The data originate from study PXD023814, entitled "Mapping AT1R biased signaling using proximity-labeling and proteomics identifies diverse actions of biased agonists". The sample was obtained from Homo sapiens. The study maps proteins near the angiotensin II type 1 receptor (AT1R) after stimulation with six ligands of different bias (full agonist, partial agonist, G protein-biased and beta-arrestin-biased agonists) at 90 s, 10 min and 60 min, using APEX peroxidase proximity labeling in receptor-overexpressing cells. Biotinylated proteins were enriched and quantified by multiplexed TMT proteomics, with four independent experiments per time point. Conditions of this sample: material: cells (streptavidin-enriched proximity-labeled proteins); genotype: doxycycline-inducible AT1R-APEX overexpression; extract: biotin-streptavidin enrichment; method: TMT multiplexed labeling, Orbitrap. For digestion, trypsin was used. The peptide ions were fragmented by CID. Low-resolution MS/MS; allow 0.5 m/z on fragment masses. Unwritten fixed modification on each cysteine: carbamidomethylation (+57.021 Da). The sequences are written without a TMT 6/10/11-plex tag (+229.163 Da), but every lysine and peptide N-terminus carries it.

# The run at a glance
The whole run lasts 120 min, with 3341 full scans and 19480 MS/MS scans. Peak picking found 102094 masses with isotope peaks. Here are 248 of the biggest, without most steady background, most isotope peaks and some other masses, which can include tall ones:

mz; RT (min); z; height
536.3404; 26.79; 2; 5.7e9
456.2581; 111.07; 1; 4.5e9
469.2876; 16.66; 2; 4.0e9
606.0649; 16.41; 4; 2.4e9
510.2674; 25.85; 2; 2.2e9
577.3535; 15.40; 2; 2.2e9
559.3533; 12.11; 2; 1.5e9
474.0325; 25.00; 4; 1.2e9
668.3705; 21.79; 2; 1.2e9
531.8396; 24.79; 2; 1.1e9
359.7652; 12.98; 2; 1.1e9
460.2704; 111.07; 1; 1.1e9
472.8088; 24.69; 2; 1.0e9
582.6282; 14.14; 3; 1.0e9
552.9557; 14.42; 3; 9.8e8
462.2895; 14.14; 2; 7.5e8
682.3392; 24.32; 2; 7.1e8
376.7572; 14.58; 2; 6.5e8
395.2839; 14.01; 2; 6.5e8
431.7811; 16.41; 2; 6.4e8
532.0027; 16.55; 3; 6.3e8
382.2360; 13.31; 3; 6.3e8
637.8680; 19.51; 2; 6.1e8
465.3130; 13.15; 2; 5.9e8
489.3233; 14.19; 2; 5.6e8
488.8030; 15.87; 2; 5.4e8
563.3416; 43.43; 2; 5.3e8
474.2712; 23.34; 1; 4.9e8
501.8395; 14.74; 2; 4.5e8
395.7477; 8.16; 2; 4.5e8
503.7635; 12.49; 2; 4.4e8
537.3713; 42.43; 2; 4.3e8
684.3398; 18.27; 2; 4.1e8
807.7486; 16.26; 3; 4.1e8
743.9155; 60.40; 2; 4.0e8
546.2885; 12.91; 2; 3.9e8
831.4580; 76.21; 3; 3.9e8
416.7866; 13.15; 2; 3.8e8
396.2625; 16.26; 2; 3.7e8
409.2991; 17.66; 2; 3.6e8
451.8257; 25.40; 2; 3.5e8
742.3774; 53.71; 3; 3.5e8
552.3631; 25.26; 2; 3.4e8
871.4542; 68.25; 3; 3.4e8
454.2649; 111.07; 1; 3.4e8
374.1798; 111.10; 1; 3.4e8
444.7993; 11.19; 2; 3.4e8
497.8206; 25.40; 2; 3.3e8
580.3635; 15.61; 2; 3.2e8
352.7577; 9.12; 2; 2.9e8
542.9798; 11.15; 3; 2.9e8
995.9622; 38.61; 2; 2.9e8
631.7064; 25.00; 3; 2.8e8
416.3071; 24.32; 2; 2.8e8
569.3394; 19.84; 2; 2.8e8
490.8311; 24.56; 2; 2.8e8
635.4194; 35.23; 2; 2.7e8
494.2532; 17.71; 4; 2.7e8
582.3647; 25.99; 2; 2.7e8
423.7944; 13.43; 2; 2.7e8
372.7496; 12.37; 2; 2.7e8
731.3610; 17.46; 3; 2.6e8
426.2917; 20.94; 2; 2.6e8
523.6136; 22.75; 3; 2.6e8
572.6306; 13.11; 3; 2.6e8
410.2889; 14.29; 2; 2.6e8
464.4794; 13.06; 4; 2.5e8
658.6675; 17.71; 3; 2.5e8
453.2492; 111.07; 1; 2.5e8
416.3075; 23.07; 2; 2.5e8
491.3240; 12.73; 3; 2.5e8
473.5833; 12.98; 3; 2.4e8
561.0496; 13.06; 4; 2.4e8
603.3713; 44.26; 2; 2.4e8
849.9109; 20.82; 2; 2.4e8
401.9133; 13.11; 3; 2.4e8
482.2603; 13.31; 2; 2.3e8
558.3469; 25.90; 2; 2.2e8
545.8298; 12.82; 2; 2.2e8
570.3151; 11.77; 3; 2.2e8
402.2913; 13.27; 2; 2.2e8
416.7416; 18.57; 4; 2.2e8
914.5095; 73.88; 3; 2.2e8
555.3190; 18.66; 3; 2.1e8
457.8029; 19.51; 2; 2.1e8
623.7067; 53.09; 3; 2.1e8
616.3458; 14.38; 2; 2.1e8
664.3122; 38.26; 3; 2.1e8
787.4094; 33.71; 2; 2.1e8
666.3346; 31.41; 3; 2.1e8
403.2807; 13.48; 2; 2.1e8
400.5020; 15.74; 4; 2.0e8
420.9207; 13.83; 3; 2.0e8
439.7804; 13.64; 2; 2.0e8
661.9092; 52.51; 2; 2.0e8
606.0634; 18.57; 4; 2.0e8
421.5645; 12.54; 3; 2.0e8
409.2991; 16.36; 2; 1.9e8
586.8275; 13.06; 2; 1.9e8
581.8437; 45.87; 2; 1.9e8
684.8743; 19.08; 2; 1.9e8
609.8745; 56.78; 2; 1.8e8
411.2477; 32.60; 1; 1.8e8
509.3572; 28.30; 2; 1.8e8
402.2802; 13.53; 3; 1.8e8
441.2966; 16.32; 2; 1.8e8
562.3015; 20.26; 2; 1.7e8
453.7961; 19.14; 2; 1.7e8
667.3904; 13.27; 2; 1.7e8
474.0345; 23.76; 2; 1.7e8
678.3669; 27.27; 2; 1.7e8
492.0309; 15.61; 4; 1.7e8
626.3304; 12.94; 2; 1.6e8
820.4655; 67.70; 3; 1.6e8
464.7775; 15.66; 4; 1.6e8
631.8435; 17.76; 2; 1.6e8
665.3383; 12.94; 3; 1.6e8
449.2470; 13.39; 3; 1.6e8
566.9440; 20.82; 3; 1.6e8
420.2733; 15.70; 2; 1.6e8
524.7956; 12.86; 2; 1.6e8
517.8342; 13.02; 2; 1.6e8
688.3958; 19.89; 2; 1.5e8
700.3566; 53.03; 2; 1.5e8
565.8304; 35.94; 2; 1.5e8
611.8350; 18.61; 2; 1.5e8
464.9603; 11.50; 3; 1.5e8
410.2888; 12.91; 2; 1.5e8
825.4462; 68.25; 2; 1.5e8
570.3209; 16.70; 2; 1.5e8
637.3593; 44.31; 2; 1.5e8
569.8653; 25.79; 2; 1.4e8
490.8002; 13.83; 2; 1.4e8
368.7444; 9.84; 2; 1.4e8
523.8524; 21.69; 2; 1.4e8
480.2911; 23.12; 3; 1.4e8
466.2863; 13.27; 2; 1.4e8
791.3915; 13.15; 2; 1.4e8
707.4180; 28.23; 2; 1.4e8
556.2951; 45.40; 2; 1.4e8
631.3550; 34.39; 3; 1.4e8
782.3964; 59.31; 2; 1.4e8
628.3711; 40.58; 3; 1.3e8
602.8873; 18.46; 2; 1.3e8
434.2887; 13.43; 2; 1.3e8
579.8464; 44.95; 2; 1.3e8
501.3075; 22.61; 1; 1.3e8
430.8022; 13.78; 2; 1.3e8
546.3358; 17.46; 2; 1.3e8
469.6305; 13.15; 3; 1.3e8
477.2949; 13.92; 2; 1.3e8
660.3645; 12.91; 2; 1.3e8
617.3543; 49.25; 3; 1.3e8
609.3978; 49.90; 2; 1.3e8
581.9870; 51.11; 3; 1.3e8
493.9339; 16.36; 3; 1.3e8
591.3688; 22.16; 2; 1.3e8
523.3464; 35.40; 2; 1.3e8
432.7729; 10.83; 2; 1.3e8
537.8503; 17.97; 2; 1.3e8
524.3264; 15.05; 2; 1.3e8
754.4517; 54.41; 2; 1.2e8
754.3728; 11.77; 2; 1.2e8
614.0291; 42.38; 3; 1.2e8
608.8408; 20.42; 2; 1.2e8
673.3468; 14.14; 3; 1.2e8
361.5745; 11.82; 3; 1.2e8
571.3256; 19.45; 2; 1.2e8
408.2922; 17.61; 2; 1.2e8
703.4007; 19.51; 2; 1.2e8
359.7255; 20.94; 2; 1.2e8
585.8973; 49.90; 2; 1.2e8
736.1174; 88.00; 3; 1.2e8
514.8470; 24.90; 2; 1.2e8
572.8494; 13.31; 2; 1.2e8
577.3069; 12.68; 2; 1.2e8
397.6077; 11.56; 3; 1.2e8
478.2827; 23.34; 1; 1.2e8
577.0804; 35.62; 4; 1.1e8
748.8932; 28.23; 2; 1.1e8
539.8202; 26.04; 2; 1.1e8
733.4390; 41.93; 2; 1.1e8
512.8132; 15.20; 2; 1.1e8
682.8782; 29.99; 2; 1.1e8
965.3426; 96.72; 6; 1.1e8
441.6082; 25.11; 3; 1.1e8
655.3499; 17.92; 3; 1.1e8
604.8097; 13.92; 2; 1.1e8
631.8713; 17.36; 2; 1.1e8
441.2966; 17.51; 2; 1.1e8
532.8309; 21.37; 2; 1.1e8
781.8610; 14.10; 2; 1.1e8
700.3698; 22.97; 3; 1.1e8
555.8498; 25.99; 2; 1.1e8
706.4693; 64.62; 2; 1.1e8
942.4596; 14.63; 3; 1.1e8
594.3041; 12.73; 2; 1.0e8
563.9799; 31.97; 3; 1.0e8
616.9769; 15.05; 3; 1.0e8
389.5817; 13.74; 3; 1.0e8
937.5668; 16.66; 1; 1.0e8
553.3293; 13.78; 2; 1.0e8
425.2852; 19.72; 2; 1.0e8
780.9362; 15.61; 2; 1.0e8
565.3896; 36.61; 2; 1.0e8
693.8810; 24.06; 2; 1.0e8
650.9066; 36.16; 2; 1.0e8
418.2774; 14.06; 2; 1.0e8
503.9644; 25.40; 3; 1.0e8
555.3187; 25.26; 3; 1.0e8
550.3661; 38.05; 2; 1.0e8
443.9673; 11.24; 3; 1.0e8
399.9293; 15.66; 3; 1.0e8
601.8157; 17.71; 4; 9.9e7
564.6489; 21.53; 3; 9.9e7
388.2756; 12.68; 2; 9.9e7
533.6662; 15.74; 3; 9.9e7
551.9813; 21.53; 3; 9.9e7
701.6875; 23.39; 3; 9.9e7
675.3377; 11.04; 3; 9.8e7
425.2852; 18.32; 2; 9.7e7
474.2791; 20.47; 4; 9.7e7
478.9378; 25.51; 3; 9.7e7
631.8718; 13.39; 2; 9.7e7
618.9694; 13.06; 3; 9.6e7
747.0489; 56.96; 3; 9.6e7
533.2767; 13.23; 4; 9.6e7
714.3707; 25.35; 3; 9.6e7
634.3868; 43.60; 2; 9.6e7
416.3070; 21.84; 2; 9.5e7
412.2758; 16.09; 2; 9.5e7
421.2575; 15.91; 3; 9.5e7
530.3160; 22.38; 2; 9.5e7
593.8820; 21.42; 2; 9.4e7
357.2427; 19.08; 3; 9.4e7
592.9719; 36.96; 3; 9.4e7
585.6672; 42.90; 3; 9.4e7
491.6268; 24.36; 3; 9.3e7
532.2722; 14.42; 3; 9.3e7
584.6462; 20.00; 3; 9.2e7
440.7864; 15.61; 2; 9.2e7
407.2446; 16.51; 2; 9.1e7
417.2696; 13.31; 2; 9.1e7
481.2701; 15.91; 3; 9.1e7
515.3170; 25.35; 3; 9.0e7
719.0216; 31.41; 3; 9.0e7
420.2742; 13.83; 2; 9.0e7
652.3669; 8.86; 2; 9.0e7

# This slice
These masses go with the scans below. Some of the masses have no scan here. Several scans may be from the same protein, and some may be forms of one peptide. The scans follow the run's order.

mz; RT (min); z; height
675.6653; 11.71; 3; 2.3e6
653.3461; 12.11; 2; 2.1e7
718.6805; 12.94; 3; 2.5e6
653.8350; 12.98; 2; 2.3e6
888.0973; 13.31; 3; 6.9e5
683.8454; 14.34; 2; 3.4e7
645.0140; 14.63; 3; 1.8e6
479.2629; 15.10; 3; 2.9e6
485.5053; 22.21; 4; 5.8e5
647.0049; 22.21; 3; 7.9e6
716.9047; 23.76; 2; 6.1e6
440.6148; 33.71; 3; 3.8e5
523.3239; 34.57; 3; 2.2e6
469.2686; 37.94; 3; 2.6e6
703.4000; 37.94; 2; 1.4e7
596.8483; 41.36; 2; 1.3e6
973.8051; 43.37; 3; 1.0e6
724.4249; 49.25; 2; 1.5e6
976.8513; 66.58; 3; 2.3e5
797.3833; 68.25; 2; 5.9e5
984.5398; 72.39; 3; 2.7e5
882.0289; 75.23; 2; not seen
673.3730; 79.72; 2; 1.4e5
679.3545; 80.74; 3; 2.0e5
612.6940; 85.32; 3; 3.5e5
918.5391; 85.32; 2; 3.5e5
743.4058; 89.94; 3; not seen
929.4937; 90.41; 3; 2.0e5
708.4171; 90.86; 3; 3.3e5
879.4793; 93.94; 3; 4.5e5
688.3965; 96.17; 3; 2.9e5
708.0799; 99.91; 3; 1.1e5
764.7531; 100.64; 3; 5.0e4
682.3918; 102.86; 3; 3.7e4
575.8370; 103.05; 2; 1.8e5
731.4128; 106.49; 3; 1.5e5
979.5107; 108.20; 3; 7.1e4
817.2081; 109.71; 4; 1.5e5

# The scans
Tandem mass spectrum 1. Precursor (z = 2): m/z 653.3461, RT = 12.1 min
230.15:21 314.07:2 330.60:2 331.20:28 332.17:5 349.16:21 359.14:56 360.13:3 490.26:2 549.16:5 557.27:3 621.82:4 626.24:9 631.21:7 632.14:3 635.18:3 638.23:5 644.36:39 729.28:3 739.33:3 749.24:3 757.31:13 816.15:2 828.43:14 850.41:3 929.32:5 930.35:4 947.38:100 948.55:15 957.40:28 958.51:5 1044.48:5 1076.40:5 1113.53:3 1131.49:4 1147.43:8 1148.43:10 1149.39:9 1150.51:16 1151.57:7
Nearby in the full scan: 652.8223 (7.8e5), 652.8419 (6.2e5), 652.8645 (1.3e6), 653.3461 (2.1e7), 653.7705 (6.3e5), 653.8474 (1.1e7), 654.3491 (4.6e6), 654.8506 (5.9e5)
Annotated peaks: y3 +SSR = 349.16, y5 +AE = 549.16, y7 +SI = 749.24, y8 +T = 850.41, y9 +P = 947.38, b1 +E = 359.14, b3 +PT = 557.27, b5 +SI = 757.31, b6 +A = 828.43, b7 +E = 957.40, b8 +S = 1044.48, b9 +S = 1131.49, y9-H2O = 929.32, b4-H2O = 626.24, b5-H2O = 739.33, b9-H2O = 1113.53, a5 = 729.28, a1 or y3-H2O = 331.20, b1 M+1 = 360.13, y9 M+1 = 948.55, b7 M+1 = 958.51
Peptide candidates:
1) EPTSIAESSR: 99%
Source protein: Palmitoyltransferase ZDHHC5 (ZDHHC5, Q9C0B5)

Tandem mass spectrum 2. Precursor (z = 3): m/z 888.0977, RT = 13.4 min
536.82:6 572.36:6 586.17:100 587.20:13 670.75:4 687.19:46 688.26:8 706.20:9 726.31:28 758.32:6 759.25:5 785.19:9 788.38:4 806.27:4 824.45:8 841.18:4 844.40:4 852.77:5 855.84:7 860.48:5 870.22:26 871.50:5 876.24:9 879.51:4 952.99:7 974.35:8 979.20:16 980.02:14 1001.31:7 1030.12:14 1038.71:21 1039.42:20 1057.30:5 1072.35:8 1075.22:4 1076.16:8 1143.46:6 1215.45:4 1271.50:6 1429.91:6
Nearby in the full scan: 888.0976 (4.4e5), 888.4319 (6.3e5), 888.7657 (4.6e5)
Annotated peaks: y6 = 586.17, y7 +T = 687.19, y8 +A = 758.32, y10 +DT = 974.35, b8 = 1001.31, b9 +A = 1072.35, b10 +A = 1143.46, b11 +Q = 1271.50, b18++ = 952.99, b20++ +AT = 1038.71, y11-H2O = 1057.30, y13-H2O = 1215.45, b13-H2O++ = 706.20, b15-H2O++ = 785.19, b20-H2O++ = 1030.12, y6 M+1 = 587.20, y7 M+1 = 688.26
Peptide candidates:
1) APEQSSTAAAQSASATDTATPGAADR: 90%
Source protein: Isoform 3 of CaM kinase-like vesicle-associated protein (CAMKV, Q8NCB2-3)

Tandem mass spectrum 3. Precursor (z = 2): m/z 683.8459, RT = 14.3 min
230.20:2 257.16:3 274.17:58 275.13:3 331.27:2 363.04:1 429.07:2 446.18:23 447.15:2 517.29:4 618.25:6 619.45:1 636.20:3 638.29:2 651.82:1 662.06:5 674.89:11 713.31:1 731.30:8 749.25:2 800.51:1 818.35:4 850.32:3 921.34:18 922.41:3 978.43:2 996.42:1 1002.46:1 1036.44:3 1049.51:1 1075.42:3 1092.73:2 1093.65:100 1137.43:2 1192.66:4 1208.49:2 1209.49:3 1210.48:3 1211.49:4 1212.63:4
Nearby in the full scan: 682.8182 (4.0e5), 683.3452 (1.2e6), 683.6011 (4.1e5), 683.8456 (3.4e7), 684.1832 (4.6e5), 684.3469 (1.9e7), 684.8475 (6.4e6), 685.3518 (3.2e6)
Annotated peaks: y2 +VR = 274.17, y5 +SCD = 636.20, y7 +TL = 850.32, y8 +A = 921.34, y9 +D = 1036.44, b1 +T = 331.27, b2 +D = 446.18, b3 +A = 517.29, b6 +TLS = 818.35, b7 +C = 978.43, b8 +D = 1093.65, b9 +V = 1192.66, y2-NH3 = 257.16, b5-H2O = 713.31, b8-H2O = 1075.42, prec-H2O++ = 674.89, b2 M+1 = 447.15, y8 M+1 = 922.41
Peptide candidates:
1) TDATLSCDVR: 99%
Source protein: Nectin-2 (NECTIN2, Q92692)

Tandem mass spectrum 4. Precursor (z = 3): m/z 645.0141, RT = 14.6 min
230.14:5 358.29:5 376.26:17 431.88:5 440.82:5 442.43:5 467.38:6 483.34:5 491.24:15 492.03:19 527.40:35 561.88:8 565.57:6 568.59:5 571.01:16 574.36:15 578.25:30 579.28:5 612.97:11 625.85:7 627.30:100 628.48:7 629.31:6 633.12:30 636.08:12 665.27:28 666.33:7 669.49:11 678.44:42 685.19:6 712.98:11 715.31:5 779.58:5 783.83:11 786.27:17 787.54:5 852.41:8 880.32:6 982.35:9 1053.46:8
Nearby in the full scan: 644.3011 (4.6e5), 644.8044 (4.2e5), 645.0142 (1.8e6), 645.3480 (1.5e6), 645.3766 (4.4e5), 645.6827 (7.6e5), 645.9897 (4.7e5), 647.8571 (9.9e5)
Annotated peaks: y1 +K = 376.26, y2 +D = 491.24, y3 +S = 578.25, y4 +S = 665.27, y6 +SQ = 880.32, y6++ = 440.82, y9++ +PVA = 574.36, b4 = 685.19, b5 +T = 786.27, b7 +PV = 982.35, b7++ = 492.03, b8 +A = 1053.46, b8++ = 527.40, b9++ +S = 571.01, b11++ +QS = 678.44, b9-H2O++ = 561.88, b10-H2O++ = 625.85, b11-H2O++ = 669.49, b12-H2O++ = 712.98, y3 M+1 = 579.28, y4 M+1 = 666.33
Peptide candidates:
1) QPTETPVASQSSDK: 99%
Source protein: Cell division cycle-associated protein 3 (CDCA3, Q99618)

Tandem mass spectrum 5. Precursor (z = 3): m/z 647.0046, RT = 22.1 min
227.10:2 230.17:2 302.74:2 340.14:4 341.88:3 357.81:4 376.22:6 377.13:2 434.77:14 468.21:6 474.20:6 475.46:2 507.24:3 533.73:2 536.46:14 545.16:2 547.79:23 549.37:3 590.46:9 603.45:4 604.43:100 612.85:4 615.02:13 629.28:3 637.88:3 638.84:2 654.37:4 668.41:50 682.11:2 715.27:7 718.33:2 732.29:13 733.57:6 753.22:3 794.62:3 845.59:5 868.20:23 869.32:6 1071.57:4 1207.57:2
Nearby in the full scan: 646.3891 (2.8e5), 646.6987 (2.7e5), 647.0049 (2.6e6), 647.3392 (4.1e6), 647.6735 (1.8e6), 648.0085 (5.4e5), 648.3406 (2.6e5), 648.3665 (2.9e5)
Annotated peaks: y1 +K = 376.22, y2 +M = 507.24, y3++ +P = 302.74, y4 +Q = 732.29, y5 +I = 845.59, y7 +PE = 1071.57, y7++ = 536.46, y9++ +AD = 629.28, y11++ +AH = 733.57, b2 +ED = 474.20, b3 +A = 545.16, b4 +H = 682.11, b4++ = 341.88, b5 +A = 753.22, b6 +D = 868.20, b6++ = 434.77, b8++ +PE = 547.79, b9 +I = 1207.57, b10++ +Q = 668.41, y4-NH3 = 715.27, a4 = 654.37, y3 or b9++ = 604.43, y1 M+1 = 377.13, b6 M+1 = 869.32
Peptide candidates:
1) EDAHADPEIQPMK: 99%
Source protein: Neuronal cell adhesion molecule (NRCAM, Q92823)

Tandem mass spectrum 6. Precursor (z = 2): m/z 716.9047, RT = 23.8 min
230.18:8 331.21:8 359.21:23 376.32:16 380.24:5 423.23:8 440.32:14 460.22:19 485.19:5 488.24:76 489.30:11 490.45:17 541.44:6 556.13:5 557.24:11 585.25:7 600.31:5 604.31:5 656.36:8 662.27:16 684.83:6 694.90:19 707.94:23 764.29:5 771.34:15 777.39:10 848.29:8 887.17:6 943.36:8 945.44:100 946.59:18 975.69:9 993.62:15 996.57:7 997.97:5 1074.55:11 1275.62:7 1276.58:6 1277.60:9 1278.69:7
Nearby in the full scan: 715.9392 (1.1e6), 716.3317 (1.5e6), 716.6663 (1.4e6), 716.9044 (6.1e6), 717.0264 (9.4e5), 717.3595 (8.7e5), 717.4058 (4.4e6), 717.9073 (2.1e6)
Annotated peaks: y4 = 440.32, y5 +T = 541.44, y7++ +PL = 376.32, y8 +P = 848.29, y9 +P = 945.44, y10 +E = 1074.55, b1 +E = 359.21, b2 +E = 488.24, b3 +P = 585.25, b7 = 993.62, y4-NH3 = 423.23, b7-H2O = 975.69, a1 = 331.21, a2 = 460.22, a3 = 557.24, prec-H2O++ = 707.94, b2 M+1 = 489.30, y9 M+1 = 946.59
Peptide candidates:
1) EEPPPLTPPAR: 99%
Source protein: 182 kDa tankyrase-1-binding protein (TNKS1BP1, Q9C0C2)

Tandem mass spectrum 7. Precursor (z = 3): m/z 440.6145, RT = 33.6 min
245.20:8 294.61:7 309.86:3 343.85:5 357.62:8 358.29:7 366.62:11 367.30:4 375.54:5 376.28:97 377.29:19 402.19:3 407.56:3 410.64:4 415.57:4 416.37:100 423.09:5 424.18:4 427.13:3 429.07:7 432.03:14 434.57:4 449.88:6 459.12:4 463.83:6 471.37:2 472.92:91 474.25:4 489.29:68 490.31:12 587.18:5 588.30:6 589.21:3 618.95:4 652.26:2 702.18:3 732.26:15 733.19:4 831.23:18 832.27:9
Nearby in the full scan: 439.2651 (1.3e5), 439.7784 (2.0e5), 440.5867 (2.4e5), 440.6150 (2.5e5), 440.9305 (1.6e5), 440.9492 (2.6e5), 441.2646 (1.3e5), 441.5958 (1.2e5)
Annotated peaks: y1 +K = 376.28, y2 +L = 489.29, y2++ = 245.20, y3 +V = 588.30, y3++ = 294.61, b6 = 732.26, b6++ = 366.62, b7 +V = 831.23, b7++ = 416.37, b8++ +L = 472.92, b6-H2O++ = 357.62, y1 M+1 = 377.29, y2 M+1 = 490.31, b6 M+1 = 733.19, b7 M+1 = 832.27
Peptide candidates:
1) GSSASLVLK: 75%
2) anything else: 25%

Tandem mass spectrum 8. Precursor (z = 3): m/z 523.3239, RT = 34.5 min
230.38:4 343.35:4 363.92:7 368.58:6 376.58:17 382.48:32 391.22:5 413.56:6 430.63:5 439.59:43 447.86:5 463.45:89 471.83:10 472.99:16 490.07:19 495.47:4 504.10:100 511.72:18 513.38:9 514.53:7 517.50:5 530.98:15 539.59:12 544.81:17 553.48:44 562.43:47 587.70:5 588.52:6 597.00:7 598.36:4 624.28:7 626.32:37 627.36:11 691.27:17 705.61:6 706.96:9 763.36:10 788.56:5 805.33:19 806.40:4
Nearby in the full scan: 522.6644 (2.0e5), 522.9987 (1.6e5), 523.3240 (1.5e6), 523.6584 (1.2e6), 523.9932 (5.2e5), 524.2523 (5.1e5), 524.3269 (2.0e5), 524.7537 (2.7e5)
Annotated peaks: y2 +SK = 463.45, y3 +V = 562.43, y4 +E = 691.27, y5 +N = 805.33, y6++ +H = 471.83, b1 +I = 343.35, b3 +LG = 513.38, b4 +I = 626.32, b5 +H = 763.36, b5++ = 382.48, b6++ +N = 439.59, b7++ +E = 504.10, b8++ +V = 553.48, b9++ +S = 597.00, a4 = 598.36, b8-NH3++ or b8-H2O++ = 544.81, prec-H2O+++ = 517.50, b4 M+1 = 627.36, y5 M+1 = 806.40
Peptide candidates:
1) ILGIHNEVSK: 99%
Source protein: Alpha-actinin-1 (ACTN1, P12814)

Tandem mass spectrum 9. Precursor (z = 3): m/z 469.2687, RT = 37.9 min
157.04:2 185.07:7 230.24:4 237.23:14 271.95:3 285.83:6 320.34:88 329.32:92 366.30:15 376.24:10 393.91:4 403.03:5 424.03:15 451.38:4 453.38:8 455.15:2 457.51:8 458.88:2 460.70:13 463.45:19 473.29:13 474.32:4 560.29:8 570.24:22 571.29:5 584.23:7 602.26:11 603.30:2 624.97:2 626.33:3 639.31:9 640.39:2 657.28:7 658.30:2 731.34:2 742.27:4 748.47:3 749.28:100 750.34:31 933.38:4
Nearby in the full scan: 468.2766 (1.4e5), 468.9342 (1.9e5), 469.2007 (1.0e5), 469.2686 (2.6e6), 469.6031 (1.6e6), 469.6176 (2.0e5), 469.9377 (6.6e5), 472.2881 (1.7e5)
Annotated peaks: y1 +K = 376.24, y2 +P = 473.29, y2++ = 237.23, y3 +S = 560.29, y4 +P = 657.28, y4++ = 329.32, b4 = 602.26, b5 +F = 749.28, b6++ +P = 424.03, b7 +S = 933.38, y4-H2O = 639.31, y4-H2O++ = 320.34, b4-H2O = 584.23, b5-H2O = 731.34, b5-H2O++ = 366.30, prec-H2O+++ = 463.45, y2 M+1 = 474.32, b4 M+1 = 603.30, y4-H2O M+1 = 640.39, y4 M+1 = 658.30, b5 M+1 = 750.34
Peptide candidates:
1) MGPSFPSPK: 99%
Source protein: Nectin-2 (NECTIN2, Q92692)

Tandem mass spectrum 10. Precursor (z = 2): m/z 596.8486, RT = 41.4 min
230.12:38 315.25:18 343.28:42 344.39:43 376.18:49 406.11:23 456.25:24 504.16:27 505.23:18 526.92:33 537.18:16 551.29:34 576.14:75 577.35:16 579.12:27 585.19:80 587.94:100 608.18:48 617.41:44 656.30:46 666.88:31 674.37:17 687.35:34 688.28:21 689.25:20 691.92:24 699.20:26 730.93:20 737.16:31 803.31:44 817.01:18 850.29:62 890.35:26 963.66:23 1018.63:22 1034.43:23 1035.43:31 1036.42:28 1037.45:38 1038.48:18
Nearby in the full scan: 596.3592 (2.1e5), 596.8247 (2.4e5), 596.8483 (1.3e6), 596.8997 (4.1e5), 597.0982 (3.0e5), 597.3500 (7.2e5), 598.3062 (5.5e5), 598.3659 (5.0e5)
Annotated peaks: y4 = 537.18, y5 +A = 608.18, y6 +E = 737.16, y7 +I = 850.29, b2 +LI = 456.25, b3 +E = 585.19, b4 +A = 656.30, b5 +F = 803.31, b6 +S = 890.35, a1 = 315.25, prec-H2O++ = 587.94
Peptide candidates:
1) LIEAFSQR: 99%
Source protein: IQ motif and SEC7 domain-containing protein 2 (IQSEC2, Q5JU85) (or a close relative)

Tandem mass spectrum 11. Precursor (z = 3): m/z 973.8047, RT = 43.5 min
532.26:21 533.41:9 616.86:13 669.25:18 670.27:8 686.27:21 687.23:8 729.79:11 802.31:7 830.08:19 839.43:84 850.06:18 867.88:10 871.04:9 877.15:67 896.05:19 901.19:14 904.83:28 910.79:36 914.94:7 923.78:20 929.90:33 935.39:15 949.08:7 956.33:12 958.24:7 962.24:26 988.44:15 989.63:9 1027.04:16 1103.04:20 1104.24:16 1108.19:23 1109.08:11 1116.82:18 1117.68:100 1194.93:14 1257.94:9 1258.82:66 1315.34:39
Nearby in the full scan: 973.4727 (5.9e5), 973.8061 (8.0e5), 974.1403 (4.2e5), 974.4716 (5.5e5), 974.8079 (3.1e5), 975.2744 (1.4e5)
Annotated peaks: none made
Peptide candidates: unidentified

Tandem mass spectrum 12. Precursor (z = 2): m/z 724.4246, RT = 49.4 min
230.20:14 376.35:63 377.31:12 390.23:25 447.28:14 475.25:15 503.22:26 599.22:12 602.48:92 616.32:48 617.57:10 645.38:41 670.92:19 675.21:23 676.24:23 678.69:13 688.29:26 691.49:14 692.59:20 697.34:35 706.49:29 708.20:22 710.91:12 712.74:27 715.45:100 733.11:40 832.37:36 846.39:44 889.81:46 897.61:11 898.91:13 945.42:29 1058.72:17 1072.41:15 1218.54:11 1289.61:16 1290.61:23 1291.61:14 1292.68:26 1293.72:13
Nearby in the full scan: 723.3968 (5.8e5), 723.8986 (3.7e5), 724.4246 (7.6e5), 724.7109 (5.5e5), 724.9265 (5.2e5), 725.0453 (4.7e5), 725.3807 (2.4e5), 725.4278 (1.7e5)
Annotated peaks: y1 +K = 376.35, y3 +PE = 602.48, y4 +M = 733.11, y5 +V = 832.37, y6 +I = 945.42, y7 +I = 1058.72, b1 +C = 390.23, b2 +I = 503.22, b3 +I = 616.32, b5 +VM = 846.39, b7 +PE = 1072.41, b4-H2O = 697.34, a2 = 475.25, y1 M+1 = 377.31
Peptide candidates:
1) CIIVMPEK: 99%
Source protein: Cystathionine beta-synthase (CBS, P35520)

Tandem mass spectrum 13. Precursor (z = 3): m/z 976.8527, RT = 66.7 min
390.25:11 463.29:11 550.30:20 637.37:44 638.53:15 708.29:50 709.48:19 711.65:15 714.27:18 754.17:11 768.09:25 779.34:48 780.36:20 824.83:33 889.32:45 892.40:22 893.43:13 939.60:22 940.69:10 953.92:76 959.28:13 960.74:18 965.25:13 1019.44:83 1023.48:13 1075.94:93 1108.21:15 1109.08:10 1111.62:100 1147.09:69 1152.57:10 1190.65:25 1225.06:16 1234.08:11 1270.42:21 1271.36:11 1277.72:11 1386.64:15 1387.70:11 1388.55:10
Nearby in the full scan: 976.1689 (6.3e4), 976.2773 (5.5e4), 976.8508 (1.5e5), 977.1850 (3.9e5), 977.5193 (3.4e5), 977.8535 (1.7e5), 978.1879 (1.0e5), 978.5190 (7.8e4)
Annotated peaks: y2 +SK = 463.29, y3 +S = 550.30, y4 +S = 637.37, y5 +A = 708.29, y6 +A = 779.34, y7 +L = 892.40, y8 +M = 1023.48, y9 +E = 1152.57, y12++ +LLE = 754.17, y20++ = 1108.21, y23++ +PAR = 1270.42, b4 = 714.27, b12++ = 711.65, b13++ +L = 768.09, b14++ +L = 824.83, b15++ +E = 889.32, b16++ +E = 953.92, b17++ +M = 1019.44, b18++ +L = 1075.94, b22++ = 1234.08, y6++ or b1 = 390.25, b22-NH3++ or b22-H2O++ = 1225.06, y4 M+1 = 638.53, y5 M+1 = 709.48, y6 M+1 = 780.36, y7 M+1 = 893.43
Peptide candidates:
1) CPARPPPSGSQGLLEEMLAASSSK: 99%
Source protein: 182 kDa tankyrase-1-binding protein (TNKS1BP1, Q9C0C2)

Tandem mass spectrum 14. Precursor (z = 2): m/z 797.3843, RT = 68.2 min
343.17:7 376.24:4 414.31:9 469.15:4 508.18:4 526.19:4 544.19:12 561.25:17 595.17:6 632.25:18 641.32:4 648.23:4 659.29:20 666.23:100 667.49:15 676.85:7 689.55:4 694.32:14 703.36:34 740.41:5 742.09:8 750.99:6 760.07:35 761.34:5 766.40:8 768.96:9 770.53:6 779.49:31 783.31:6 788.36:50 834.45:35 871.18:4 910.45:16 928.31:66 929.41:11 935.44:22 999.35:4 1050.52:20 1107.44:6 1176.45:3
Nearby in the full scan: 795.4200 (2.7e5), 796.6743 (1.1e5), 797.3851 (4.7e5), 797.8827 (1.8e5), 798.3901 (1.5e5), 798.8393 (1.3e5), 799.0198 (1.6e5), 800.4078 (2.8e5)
Annotated peaks: y5 = 659.29, y9 = 1107.44, b1 +L = 343.17, b5 = 703.36, b6 +M = 834.45, b7 +T = 935.44, y5-H2O = 641.32, y10-H2O = 1176.45, b3-H2O = 469.15, prec-H2O++ = 788.36
Peptide candidates:
1) LGSESMTHSEMR: 55%
2) anything else: 45%
Source protein: Jouberin (AHI1, Q8N157), if the peptide is right

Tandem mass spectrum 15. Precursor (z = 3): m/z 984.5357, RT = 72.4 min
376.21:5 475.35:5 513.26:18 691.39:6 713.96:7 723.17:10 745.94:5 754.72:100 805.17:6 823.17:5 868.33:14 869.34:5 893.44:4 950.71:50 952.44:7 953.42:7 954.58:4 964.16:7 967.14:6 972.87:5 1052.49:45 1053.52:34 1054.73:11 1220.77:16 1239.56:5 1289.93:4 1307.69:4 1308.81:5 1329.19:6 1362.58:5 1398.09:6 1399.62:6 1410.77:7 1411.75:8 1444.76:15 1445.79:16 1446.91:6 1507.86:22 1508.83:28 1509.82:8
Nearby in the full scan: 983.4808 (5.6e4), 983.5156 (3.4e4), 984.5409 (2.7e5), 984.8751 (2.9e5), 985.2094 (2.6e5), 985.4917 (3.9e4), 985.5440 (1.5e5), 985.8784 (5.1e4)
Annotated peaks: y1 +K = 376.21, y2 +V = 475.35, y4 +SE = 691.39, y6 +FN = 952.44, y10 = 1410.77, y11 +P = 1507.86, y11++ = 754.72, y12++ +H = 823.17, y15++ +PGT = 950.71, b3 +PAD = 513.26, b6 +LQN = 868.33, b8 +LA = 1052.49, b11 +PGT = 1307.69, b12 +H = 1444.76, b12++ = 723.17, b12-H2O++ = 713.96, b6 M+1 = 869.34, y10 M+1 = 1411.75, b12 M+1 = 1445.79
Peptide candidates:
1) PADLQNLAPGTHPPFITFNSEVK: 99%
Source protein: Chloride intracellular channel protein 4 (CLIC4, Q9Y696)

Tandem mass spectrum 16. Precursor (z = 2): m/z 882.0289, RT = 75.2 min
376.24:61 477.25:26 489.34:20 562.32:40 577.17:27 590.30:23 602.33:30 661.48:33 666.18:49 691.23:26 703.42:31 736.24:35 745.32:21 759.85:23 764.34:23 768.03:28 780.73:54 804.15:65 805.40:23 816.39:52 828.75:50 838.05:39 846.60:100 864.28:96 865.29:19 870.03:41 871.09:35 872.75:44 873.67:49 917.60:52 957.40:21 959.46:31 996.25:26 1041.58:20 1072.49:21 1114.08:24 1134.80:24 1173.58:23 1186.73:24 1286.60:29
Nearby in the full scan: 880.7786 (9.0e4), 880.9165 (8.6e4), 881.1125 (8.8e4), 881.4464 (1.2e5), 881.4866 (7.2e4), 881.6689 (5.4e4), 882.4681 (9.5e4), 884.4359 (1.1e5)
Annotated peaks: y1 +K = 376.24, y2 +T = 477.25, y3 +L = 590.30, y4 +A = 661.48, y6 +GQ = 846.60, y7 +L = 959.46, y8 +L = 1072.49, y9 +N = 1186.73, b3 +AFE = 577.17, b4 +N = 691.23, b5 +L = 804.15, b6 +L = 917.60, b9 +GQA = 1173.58, b10 +L = 1286.60, b7-NH3 = 957.40, prec-H2O++ = 872.75
Peptide candidates:
1) AFENLLGQALTK: 99%
Source protein: LIM domain only protein 7 (LMO7, Q8WWI1)

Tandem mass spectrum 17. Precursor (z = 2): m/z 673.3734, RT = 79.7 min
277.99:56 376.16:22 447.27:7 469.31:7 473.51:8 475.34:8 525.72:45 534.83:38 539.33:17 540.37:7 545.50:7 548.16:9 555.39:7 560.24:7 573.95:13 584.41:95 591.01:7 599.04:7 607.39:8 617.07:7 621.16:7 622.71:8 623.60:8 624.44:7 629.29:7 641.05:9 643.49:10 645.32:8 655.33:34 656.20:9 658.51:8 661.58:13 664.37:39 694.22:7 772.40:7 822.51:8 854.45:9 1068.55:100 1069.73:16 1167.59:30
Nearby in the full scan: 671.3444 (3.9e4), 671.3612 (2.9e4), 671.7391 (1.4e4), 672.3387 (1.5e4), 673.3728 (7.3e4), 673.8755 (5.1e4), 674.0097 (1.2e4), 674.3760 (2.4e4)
Annotated peaks: y2 +VC = 277.99, y5 +ETI = 621.16, b3 +LPV = 539.33, b5 +WE = 854.45, b7 +TI = 1068.55, b8 +V = 1167.59, prec-H2O++ = 664.37, b3 M+1 = 540.37, b7 M+1 = 1069.73
Peptide candidates:
1) LPVWETIVC: 98%
Source protein: AH receptor-interacting protein (AIP, O00170)

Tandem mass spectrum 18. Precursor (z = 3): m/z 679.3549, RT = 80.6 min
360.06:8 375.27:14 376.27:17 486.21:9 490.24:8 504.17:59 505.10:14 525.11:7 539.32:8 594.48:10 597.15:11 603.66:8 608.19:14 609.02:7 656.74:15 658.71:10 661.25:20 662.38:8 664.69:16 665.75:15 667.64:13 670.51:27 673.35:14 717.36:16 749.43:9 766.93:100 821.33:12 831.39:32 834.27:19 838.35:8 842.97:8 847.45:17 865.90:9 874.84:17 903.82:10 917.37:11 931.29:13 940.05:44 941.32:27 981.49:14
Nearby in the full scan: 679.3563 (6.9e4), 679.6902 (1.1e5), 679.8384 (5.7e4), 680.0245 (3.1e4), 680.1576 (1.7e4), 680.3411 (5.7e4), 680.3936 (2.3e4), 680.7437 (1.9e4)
Annotated peaks: y3 +SLR = 375.27, y4 +E = 504.17, y7 +TTD = 821.33, y10++ +SFE(na) = 603.66, y15++ = 847.45, b2 +LF = 490.24, b7 = 917.37, b9++ +FE(na) = 608.19, b10++ +T = 658.71, b12++ +TD = 766.93, b13++ +E = 831.39, b14++ +S = 874.84, y4-H2O = 486.21, b14-H2O++ = 865.90, b5 or y13++ = 717.36, prec-H2O+++ = 673.35, y4 M+1 = 505.10
Peptide candidates:
1) LFIGGLSFETTDESLR plus a sodium ion in place of a proton (+21.982 Da), site not determined: 90%
Source protein: Heterogeneous nuclear ribonucleoprotein A1 (HNRNPA1, P09651) (or a close relative)

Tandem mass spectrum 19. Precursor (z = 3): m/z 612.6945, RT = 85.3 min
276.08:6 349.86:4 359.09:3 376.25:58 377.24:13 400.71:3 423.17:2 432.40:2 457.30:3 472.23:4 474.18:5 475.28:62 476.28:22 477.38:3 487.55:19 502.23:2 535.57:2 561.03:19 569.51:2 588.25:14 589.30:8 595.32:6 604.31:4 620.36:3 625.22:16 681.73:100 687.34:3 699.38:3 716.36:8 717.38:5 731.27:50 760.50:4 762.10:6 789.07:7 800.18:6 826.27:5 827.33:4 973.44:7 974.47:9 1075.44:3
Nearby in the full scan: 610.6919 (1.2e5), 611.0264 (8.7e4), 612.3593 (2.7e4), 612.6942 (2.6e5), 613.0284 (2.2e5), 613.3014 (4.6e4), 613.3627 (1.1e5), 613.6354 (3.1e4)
Annotated peaks: y1 +K = 376.25, y2 +V = 475.28, y3 +L = 588.25, y4 +Q = 716.36, y5++ +F = 432.40, b1 +E = 359.09, b2 +L = 472.23, b5 +PEQ = 826.27, b6 +F = 973.44, b6++ = 487.55, b7++ +F = 561.03, b9++ +QL = 681.73, b10++ +V = 731.27, y2-H2O = 457.30, y4-NH3 = 699.38, b8++ or y8-H2O++ = 625.22, y1 M+1 = 377.24, y2 M+1 = 476.28
Peptide candidates:
1) ELPEQFFQLVK: 99%
Source protein: Leucine-rich repeat-containing protein 1 (LRRC1, Q9BTT6)

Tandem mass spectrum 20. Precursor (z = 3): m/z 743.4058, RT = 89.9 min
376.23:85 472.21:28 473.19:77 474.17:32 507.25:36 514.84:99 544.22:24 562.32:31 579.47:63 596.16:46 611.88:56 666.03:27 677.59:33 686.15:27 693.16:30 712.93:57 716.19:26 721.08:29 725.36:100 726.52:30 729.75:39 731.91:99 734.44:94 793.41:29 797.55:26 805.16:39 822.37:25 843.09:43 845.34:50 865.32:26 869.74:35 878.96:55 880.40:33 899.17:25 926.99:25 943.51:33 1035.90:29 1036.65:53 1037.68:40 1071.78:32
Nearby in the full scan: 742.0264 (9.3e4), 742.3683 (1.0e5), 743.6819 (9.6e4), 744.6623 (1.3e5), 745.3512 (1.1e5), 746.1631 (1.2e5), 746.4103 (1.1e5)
Annotated peaks: y1 +K = 376.23, y2 +P = 473.19, y3 +A = 544.22, y8++ = 579.47, y12++ = 822.37, y13++ +L = 878.96, y14++ +E = 943.51, b2 +LE = 472.21, b5 +LFL = 845.34, b8++ +PEE(na) = 611.88, b9++ +Y = 693.16, b12++ +PMA = 843.09, b14++ +AP = 926.99, y2 M+1 = 474.17
Peptide candidates:
1) LELFLPEEYPMAAPK with a sodium ion in place of a proton (+21.982 Da) (unlocalised): 90%
Source protein: Ubiquitin-conjugating enzyme E2 N (UBE2N, P61088)

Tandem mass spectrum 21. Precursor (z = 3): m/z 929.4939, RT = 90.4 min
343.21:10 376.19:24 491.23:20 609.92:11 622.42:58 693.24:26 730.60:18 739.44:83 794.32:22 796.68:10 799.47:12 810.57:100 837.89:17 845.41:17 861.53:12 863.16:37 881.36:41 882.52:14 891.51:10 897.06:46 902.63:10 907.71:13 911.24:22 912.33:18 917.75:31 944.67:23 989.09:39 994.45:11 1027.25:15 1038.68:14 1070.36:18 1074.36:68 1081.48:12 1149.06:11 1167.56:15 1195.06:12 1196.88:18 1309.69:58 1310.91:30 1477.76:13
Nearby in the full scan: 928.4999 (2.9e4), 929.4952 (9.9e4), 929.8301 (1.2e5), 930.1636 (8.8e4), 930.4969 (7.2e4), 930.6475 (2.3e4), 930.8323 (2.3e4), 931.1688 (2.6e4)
Annotated peaks: y1 +K = 376.19, y2 +D = 491.23, y3 +M = 622.42, y4 +A = 693.24, y5 +T = 794.32, y6 +S = 881.36, y7 +L = 994.45, y8 +S = 1081.48, y13 = 1477.76, y17++ = 989.09, b1 +I = 343.21, b5 = 810.57, b6 +P = 907.71, b9 +ECL = 1309.69, b13++ = 796.68, b15++ +NS = 897.06, b20++ = 1149.06, b16-H2O++ = 944.67, b18-H2O++ = 1038.68, b19-H2O++ = 1074.36, b4 or y13++ = 739.44, y6 M+1 = 882.52
Peptide candidates:
1) IPWLAPECLPGGANSLSTAMDK: 99%
Source protein: Non-receptor tyrosine-protein kinase TYK2 (TYK2, P29597)

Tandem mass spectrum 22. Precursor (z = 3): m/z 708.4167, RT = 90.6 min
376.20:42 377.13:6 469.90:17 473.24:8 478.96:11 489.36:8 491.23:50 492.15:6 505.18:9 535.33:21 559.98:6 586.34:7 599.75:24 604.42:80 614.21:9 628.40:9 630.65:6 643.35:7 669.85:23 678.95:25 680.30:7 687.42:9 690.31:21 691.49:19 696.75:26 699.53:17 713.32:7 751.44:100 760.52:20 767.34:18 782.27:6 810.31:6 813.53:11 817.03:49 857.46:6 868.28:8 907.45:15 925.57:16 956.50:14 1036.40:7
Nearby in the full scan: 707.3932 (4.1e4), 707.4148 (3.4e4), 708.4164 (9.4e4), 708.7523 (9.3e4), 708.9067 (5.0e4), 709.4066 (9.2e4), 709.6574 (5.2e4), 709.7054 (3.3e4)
Annotated peaks: y1 +K = 376.20, y2 +D = 491.23, y3 +L = 604.42, y4 +Y = 767.34, y5 +T = 868.28, y6 +G = 925.57, b4 = 614.21, b5 +V = 713.32, b7 +GS = 857.46, b8 +V = 956.50, b8++ = 478.96, b9++ +L = 535.33, b10++ +E = 599.75, b11++ +G = 628.40, b12++ +T = 678.95, b13++ +Y = 760.52, b14++ +L = 817.03, y6-H2O = 907.45, y7-H2O = 1036.40, b8-H2O++ = 469.90, b12-H2O++ = 669.85, b13-H2O++ = 751.44, y1 M+1 = 377.13, y2 M+1 = 492.15
Peptide candidates:
1) GLTIVGSVLEGTYLDK: 99%
Source protein: Solute carrier family 12 member 7 (SLC12A7, Q9Y666)

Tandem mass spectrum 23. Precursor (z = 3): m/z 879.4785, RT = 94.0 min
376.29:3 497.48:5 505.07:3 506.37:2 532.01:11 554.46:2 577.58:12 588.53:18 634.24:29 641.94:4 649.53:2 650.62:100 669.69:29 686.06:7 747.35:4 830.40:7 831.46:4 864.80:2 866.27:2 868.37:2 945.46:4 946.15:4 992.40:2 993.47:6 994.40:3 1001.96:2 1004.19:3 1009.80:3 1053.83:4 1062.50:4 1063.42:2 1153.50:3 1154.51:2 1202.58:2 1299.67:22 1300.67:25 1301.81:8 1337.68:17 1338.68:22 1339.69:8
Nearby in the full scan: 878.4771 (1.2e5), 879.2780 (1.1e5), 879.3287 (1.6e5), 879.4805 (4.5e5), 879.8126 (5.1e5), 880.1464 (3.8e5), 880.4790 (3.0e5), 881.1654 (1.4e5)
Annotated peaks: y1 +K = 376.29, y3 +EE = 634.24, y4 +I = 747.35, y6 +NM = 992.40, y8 +PI = 1202.58, y9 +P = 1299.67, y9++ = 650.62, y10++ +A = 686.06, b5 = 830.40, b7 +YC = 1153.50, b9 +LA = 1337.68, b9++ = 669.69, b14++ = 945.46, b5 M+1 = 831.46, b7 M+1 = 1154.51
Peptide candidates:
1) YQLPVYCLAPPINMIEEK: 99%
Source protein: Ubiquitin domain-containing protein 2 (UBTD2, Q8WUN7)

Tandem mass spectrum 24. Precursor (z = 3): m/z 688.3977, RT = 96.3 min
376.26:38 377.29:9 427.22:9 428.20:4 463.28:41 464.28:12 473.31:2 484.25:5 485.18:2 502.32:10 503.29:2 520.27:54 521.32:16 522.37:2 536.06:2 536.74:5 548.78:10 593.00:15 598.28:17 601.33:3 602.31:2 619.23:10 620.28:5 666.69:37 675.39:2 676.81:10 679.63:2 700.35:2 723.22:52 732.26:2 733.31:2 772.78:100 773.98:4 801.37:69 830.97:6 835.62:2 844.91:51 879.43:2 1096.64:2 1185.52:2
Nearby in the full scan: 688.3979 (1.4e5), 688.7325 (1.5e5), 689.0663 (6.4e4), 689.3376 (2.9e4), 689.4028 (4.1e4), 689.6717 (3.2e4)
Annotated peaks: y1 +K = 376.26, y2 +S = 463.28, y3 +G = 520.27, y4 +V = 619.23, b8++ = 536.74, b9++ +L = 593.00, b10++ +F = 666.69, b11++ +L = 723.22, b12++ +V = 772.78, b13++ +G = 801.37, b14++ +S = 844.91, y3-H2O = 502.32, y4-H2O = 601.33, b14-H2O++ = 835.62, y1 M+1 = 377.29, y2 M+1 = 464.28, y3-H2O M+1 = 503.29, y3 M+1 = 521.32, y4 M+1 = 620.28
Peptide candidates:
1) ENDPSSVLLFLVGSK: 99%
Source protein: Ras-related protein Rab-34 (RAB34, Q9BZG1)

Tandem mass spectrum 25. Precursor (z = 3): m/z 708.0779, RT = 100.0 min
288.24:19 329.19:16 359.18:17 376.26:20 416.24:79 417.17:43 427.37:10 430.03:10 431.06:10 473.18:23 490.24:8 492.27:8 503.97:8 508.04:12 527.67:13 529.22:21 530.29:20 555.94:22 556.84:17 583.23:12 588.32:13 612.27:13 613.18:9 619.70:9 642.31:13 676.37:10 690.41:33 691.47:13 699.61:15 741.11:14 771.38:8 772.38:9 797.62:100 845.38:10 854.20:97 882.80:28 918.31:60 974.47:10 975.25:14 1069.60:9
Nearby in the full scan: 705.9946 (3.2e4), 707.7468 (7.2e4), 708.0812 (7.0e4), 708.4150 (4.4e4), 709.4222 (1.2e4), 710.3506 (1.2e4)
Annotated peaks: y2 +LR = 288.24, y3 +A = 359.18, y4 +G = 416.24, y5 +L = 529.22, y6 +L = 642.31, y7 +Q(deam) = 771.38, y10 +GLQ = 1069.60, y14++ = 699.61, b1 +V = 329.19, b4 +PAD = 612.27, b7++ +LGA = 427.37, b10++ +EAG = 555.94, b12++ +LQ = 676.37, b13++ +Q(deam) = 741.11, b14++ +L = 797.62, b15++ +L = 854.20, b17++ +GA = 918.31, b18++ +L = 974.47, y14-H2O++ = 690.41
Peptide candidates:
1) VPADLGAEAGLQQ(deam)LLGALR: 85%
2) anything else: 15%
Source protein: Sepiapterin reductase (SPR, P35270)

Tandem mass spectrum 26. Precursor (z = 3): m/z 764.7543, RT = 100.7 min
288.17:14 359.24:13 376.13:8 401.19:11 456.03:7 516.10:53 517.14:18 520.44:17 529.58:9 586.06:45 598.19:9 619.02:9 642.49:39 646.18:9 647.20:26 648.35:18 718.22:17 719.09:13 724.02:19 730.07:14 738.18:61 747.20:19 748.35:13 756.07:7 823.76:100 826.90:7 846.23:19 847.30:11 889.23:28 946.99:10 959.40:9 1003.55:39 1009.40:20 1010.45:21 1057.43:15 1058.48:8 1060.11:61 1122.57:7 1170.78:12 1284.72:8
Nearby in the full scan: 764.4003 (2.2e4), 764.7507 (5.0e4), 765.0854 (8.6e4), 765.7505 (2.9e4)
Annotated peaks: y2 +IR = 288.17, y3 +I = 401.19, y4 +D = 516.10, y5 +M = 647.20, y6 +A = 718.22, y7 +Q = 846.23, y8 +Y = 1009.40, y9 +L = 1122.57, b4 = 598.19, b8 = 1057.43, b9++ +I = 586.06, b10++ +L = 642.49, b11++ +Y = 724.02, b13++ +QA = 823.76, b14++ +M = 889.23, y4 M+1 = 517.14, y7 M+1 = 847.30, b8 M+1 = 1058.48
Peptide candidates:
1) VLGVDQSEILYQAMDIIR: 99%
Source protein: Protein arginine N-methyltransferase 3 (PRMT3, O60678)

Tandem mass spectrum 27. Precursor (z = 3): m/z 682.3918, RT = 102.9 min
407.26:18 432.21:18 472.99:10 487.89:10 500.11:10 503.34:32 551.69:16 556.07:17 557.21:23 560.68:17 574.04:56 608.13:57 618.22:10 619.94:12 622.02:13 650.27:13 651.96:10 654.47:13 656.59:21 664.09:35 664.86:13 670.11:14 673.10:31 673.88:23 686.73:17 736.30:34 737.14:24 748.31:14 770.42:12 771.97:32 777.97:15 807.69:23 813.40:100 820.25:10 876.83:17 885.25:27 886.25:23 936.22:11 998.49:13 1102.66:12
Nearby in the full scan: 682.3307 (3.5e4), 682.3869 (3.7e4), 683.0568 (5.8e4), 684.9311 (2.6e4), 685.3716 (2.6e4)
Annotated peaks: y3 +QER = 432.21, y4 +A = 503.34, y5 +A = 574.04, y6 +V = 673.10, y7 +F = 820.25, b6 = 770.42, b7 +D = 885.25, b8 +L = 998.49, b8++ = 500.11, b11++ +LNF = 686.73, b12++ +V = 736.30, b13++ +A = 771.97, b14++ +A = 807.69, b16++ +QE = 936.22, y5-H2O or b9++ = 556.07
Peptide candidates:
1) GVVTAIDLLNFVAAQER: 99%
Source protein: Cystathionine beta-synthase (CBS, P35520)

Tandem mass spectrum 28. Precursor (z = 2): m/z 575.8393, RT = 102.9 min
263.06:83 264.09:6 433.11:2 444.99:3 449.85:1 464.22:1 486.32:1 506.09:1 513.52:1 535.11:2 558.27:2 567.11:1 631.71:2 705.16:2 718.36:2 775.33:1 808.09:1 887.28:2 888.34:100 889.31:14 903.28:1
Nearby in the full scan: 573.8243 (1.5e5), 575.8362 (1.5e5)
Annotated peaks: y2 +PF = 263.06, b4 = 718.36, b5 +G = 775.33, b6 +I = 888.34, b6 M+1 = 889.31
Peptide candidates:
1) FEVLGIPF: 95%
Source protein: Ras-related protein Rab-34 (RAB34, Q9BZG1)

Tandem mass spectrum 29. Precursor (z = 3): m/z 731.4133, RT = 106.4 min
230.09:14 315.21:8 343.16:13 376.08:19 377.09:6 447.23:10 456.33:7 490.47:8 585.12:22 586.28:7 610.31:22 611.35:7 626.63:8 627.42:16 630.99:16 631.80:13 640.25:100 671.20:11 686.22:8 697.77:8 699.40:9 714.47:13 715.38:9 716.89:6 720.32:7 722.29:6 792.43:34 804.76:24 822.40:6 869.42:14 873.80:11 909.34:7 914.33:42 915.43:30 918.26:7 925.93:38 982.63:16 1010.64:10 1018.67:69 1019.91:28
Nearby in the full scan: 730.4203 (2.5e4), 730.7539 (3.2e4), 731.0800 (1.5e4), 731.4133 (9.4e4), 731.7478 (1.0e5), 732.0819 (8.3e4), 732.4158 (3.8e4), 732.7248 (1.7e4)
Annotated peaks: y1 +K = 376.08, y2 +A = 447.23, y3 +Y = 610.31, y8++ = 640.25, y9++ +D = 697.77, y11++ +TI = 804.76, y12++ +E = 869.42, y13++ +L = 925.93, b1 +L = 343.16, b2 +L = 456.33, b3 +E = 585.12, b4 +T = 686.22, b6 +ID = 914.33, b10++ = 716.89, b12++ +E(na)Y = 873.80, b13++ +A = 909.34, a1 = 315.21, y1 M+1 = 377.09, b3 M+1 = 586.28, y3 M+1 = 611.35, b6 M+1 = 915.43
Peptide candidates:
1) LLETIDQLYLEYAK and a sodium ion in place of a proton (+21.982 Da), position not fixed by the fragments: 90%
Source protein: Alpha-actinin-1 (ACTN1, P12814)

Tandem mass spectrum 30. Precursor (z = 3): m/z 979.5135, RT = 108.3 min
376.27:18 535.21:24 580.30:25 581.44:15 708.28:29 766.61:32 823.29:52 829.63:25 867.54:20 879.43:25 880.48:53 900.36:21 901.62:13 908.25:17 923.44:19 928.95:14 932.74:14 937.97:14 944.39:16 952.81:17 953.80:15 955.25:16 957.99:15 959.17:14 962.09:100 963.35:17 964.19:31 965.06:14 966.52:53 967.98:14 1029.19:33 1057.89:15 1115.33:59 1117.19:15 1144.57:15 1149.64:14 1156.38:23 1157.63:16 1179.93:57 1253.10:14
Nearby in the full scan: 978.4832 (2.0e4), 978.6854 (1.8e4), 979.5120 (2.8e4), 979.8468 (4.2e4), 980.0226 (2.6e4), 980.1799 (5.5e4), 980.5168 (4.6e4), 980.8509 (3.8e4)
Annotated peaks: y1 +K = 376.27, y3 +FG = 580.30, y5 +GA = 708.28, y6 +D = 823.29, y7 +G = 880.48, y10 +GEL = 1179.93, b7++ = 535.21, b10++ +FWE = 766.61, b12++ +II = 879.43, b13++ +G = 908.25, b15++ +EL = 1029.19, b16++ +G = 1057.89, b17++ +D = 1115.33, b20++ +GAF = 1253.10
Peptide candidates:
1) RDLNPEDFWEIIGELGDGAFGK: 90%
Source protein: STE20-like serine/threonine-protein kinase (SLK, Q9H2G2)

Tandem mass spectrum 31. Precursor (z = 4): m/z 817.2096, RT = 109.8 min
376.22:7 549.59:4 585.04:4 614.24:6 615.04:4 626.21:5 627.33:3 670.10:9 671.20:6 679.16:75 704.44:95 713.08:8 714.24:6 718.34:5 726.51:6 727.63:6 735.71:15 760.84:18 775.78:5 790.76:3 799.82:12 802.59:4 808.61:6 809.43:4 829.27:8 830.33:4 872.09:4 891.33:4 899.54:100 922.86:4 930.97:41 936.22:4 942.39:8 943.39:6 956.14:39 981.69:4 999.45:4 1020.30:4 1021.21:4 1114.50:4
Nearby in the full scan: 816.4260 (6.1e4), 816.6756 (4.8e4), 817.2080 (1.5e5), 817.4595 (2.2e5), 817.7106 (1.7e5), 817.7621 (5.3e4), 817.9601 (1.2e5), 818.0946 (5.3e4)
Annotated peaks: y1 +K = 376.22, y3 +HL = 626.21, y12++ = 760.84, b5 = 829.27, b6 +L = 942.39, b7 +G = 999.45, b10++ +NNE = 679.16, b11++ +I = 735.71, b14++ +YNL = 930.97, b5 M+1 = 830.33, b6 M+1 = 943.39
Peptide candidates:
1) LEELDLGNNEIYNLPESIGALLHLK: 90%
Source protein: Leucine-rich repeat-containing protein 1 (LRRC1, Q9BTT6)

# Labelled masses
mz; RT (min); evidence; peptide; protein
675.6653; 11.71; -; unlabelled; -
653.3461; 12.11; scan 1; EPTSIAESSR; ZDHHC5
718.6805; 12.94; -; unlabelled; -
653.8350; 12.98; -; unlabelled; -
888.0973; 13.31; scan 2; APEQSSTAAAQSASATDTATPGAADR; CAMKV
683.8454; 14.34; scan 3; TDATLSCDVR; NECTIN2
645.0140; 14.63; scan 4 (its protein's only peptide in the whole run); QPTETPVASQSSDK; CDCA3 (rests on one peptide)
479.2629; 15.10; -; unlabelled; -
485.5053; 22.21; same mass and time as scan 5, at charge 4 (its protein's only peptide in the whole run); EDAHADPEIQPMK; NRCAM (rests on one peptide)
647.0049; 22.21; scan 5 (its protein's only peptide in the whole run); EDAHADPEIQPMK; NRCAM (rests on one peptide)
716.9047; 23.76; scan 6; EEPPPLTPPAR; TNKS1BP1
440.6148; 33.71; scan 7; GSSASLVLK (uncertain); -
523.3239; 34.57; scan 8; ILGIHNEVSK; ACTN1
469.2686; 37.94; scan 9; MGPSFPSPK; NECTIN2
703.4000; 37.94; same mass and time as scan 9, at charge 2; MGPSFPSPK; NECTIN2
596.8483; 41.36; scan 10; LIEAFSQR; IQSEC2 (or a close relative)
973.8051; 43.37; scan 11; unlabelled; -
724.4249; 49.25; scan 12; CIIVMPEK; CBS
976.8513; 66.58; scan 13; CPARPPPSGSQGLLEEMLAASSSK; TNKS1BP1
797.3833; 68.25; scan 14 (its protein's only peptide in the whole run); LGSESMTHSEMR (uncertain); AHI1, if the peptide is right (rests on one peptide)
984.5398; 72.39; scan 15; PADLQNLAPGTHPPFITFNSEVK; CLIC4
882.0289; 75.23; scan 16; AFENLLGQALTK; LMO7
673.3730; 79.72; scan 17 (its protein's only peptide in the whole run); LPVWETIVC; AIP (rests on one peptide)
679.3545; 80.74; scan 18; LFIGGLSFETTDESLR with a sodium ion in place of a proton (+21.982 Da) (unlocalised); HNRNPA1 (or a close relative)
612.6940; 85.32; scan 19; ELPEQFFQLVK; LRRC1
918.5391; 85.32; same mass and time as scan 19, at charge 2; ELPEQFFQLVK; LRRC1
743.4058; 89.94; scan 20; LELFLPEEYPMAAPK, carrying a sodium ion in place of a proton (+21.982 Da) at an undetermined site; UBE2N
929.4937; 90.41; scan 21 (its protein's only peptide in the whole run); IPWLAPECLPGGANSLSTAMDK; TYK2 (rests on one peptide)
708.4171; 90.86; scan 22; GLTIVGSVLEGTYLDK; SLC12A7
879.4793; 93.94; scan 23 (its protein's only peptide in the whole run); YQLPVYCLAPPINMIEEK; UBTD2 (rests on one peptide)
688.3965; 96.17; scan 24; ENDPSSVLLFLVGSK; RAB34
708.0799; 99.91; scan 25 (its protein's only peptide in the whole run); VPADLGAEAGLQQ(deam)LLGALR; SPR (rests on one peptide)
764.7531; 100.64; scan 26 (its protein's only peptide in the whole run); VLGVDQSEILYQAMDIIR; PRMT3 (rests on one peptide)
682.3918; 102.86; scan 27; GVVTAIDLLNFVAAQER; CBS
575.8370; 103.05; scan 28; FEVLGIPF; RAB34
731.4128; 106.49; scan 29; LLETIDQLYLEYAK with a sodium ion in place of a proton (+21.982 Da); the site is not settled; ACTN1
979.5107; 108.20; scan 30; RDLNPEDFWEIIGELGDGAFGK; SLK
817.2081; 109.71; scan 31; LEELDLGNNEIYNLPESIGALLHLK; LRRC1

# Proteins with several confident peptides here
- Scans 3 and 9: 2 peptides of Nectin-2 (NECTIN2, Q92692). These scans cover residues 89-97 and 277-286 of its 538 residues.
- Scans 6 and 13: 2 peptides of 182 kDa tankyrase-1-binding protein (TNKS1BP1, Q9C0C2). These scans cover residues 125-135 and 1443-1466 of its 1729 residues.
- Scans 8 and 29: 2 peptides of Alpha-actinin-1 (ACTN1, P12814). These scans cover residues 503-516 and 568-577 of its 892 residues.
- Scans 12 and 27: 2 peptides of Cystathionine beta-synthase (CBS, P35520). These scans cover residues 165-172 and 532-548 of its 551 residues.
- Scans 19 and 31: 2 peptides of Leucine-rich repeat-containing protein 1 (LRRC1, Q9BTT6). These scans cover residues 50-60 and 176-200 of its 524 residues.
- Scans 24 and 28: 2 peptides of Ras-related protein Rab-34 (RAB34, Q9BZG1). These scans cover residues 94-101 and 153-167 of its 259 residues.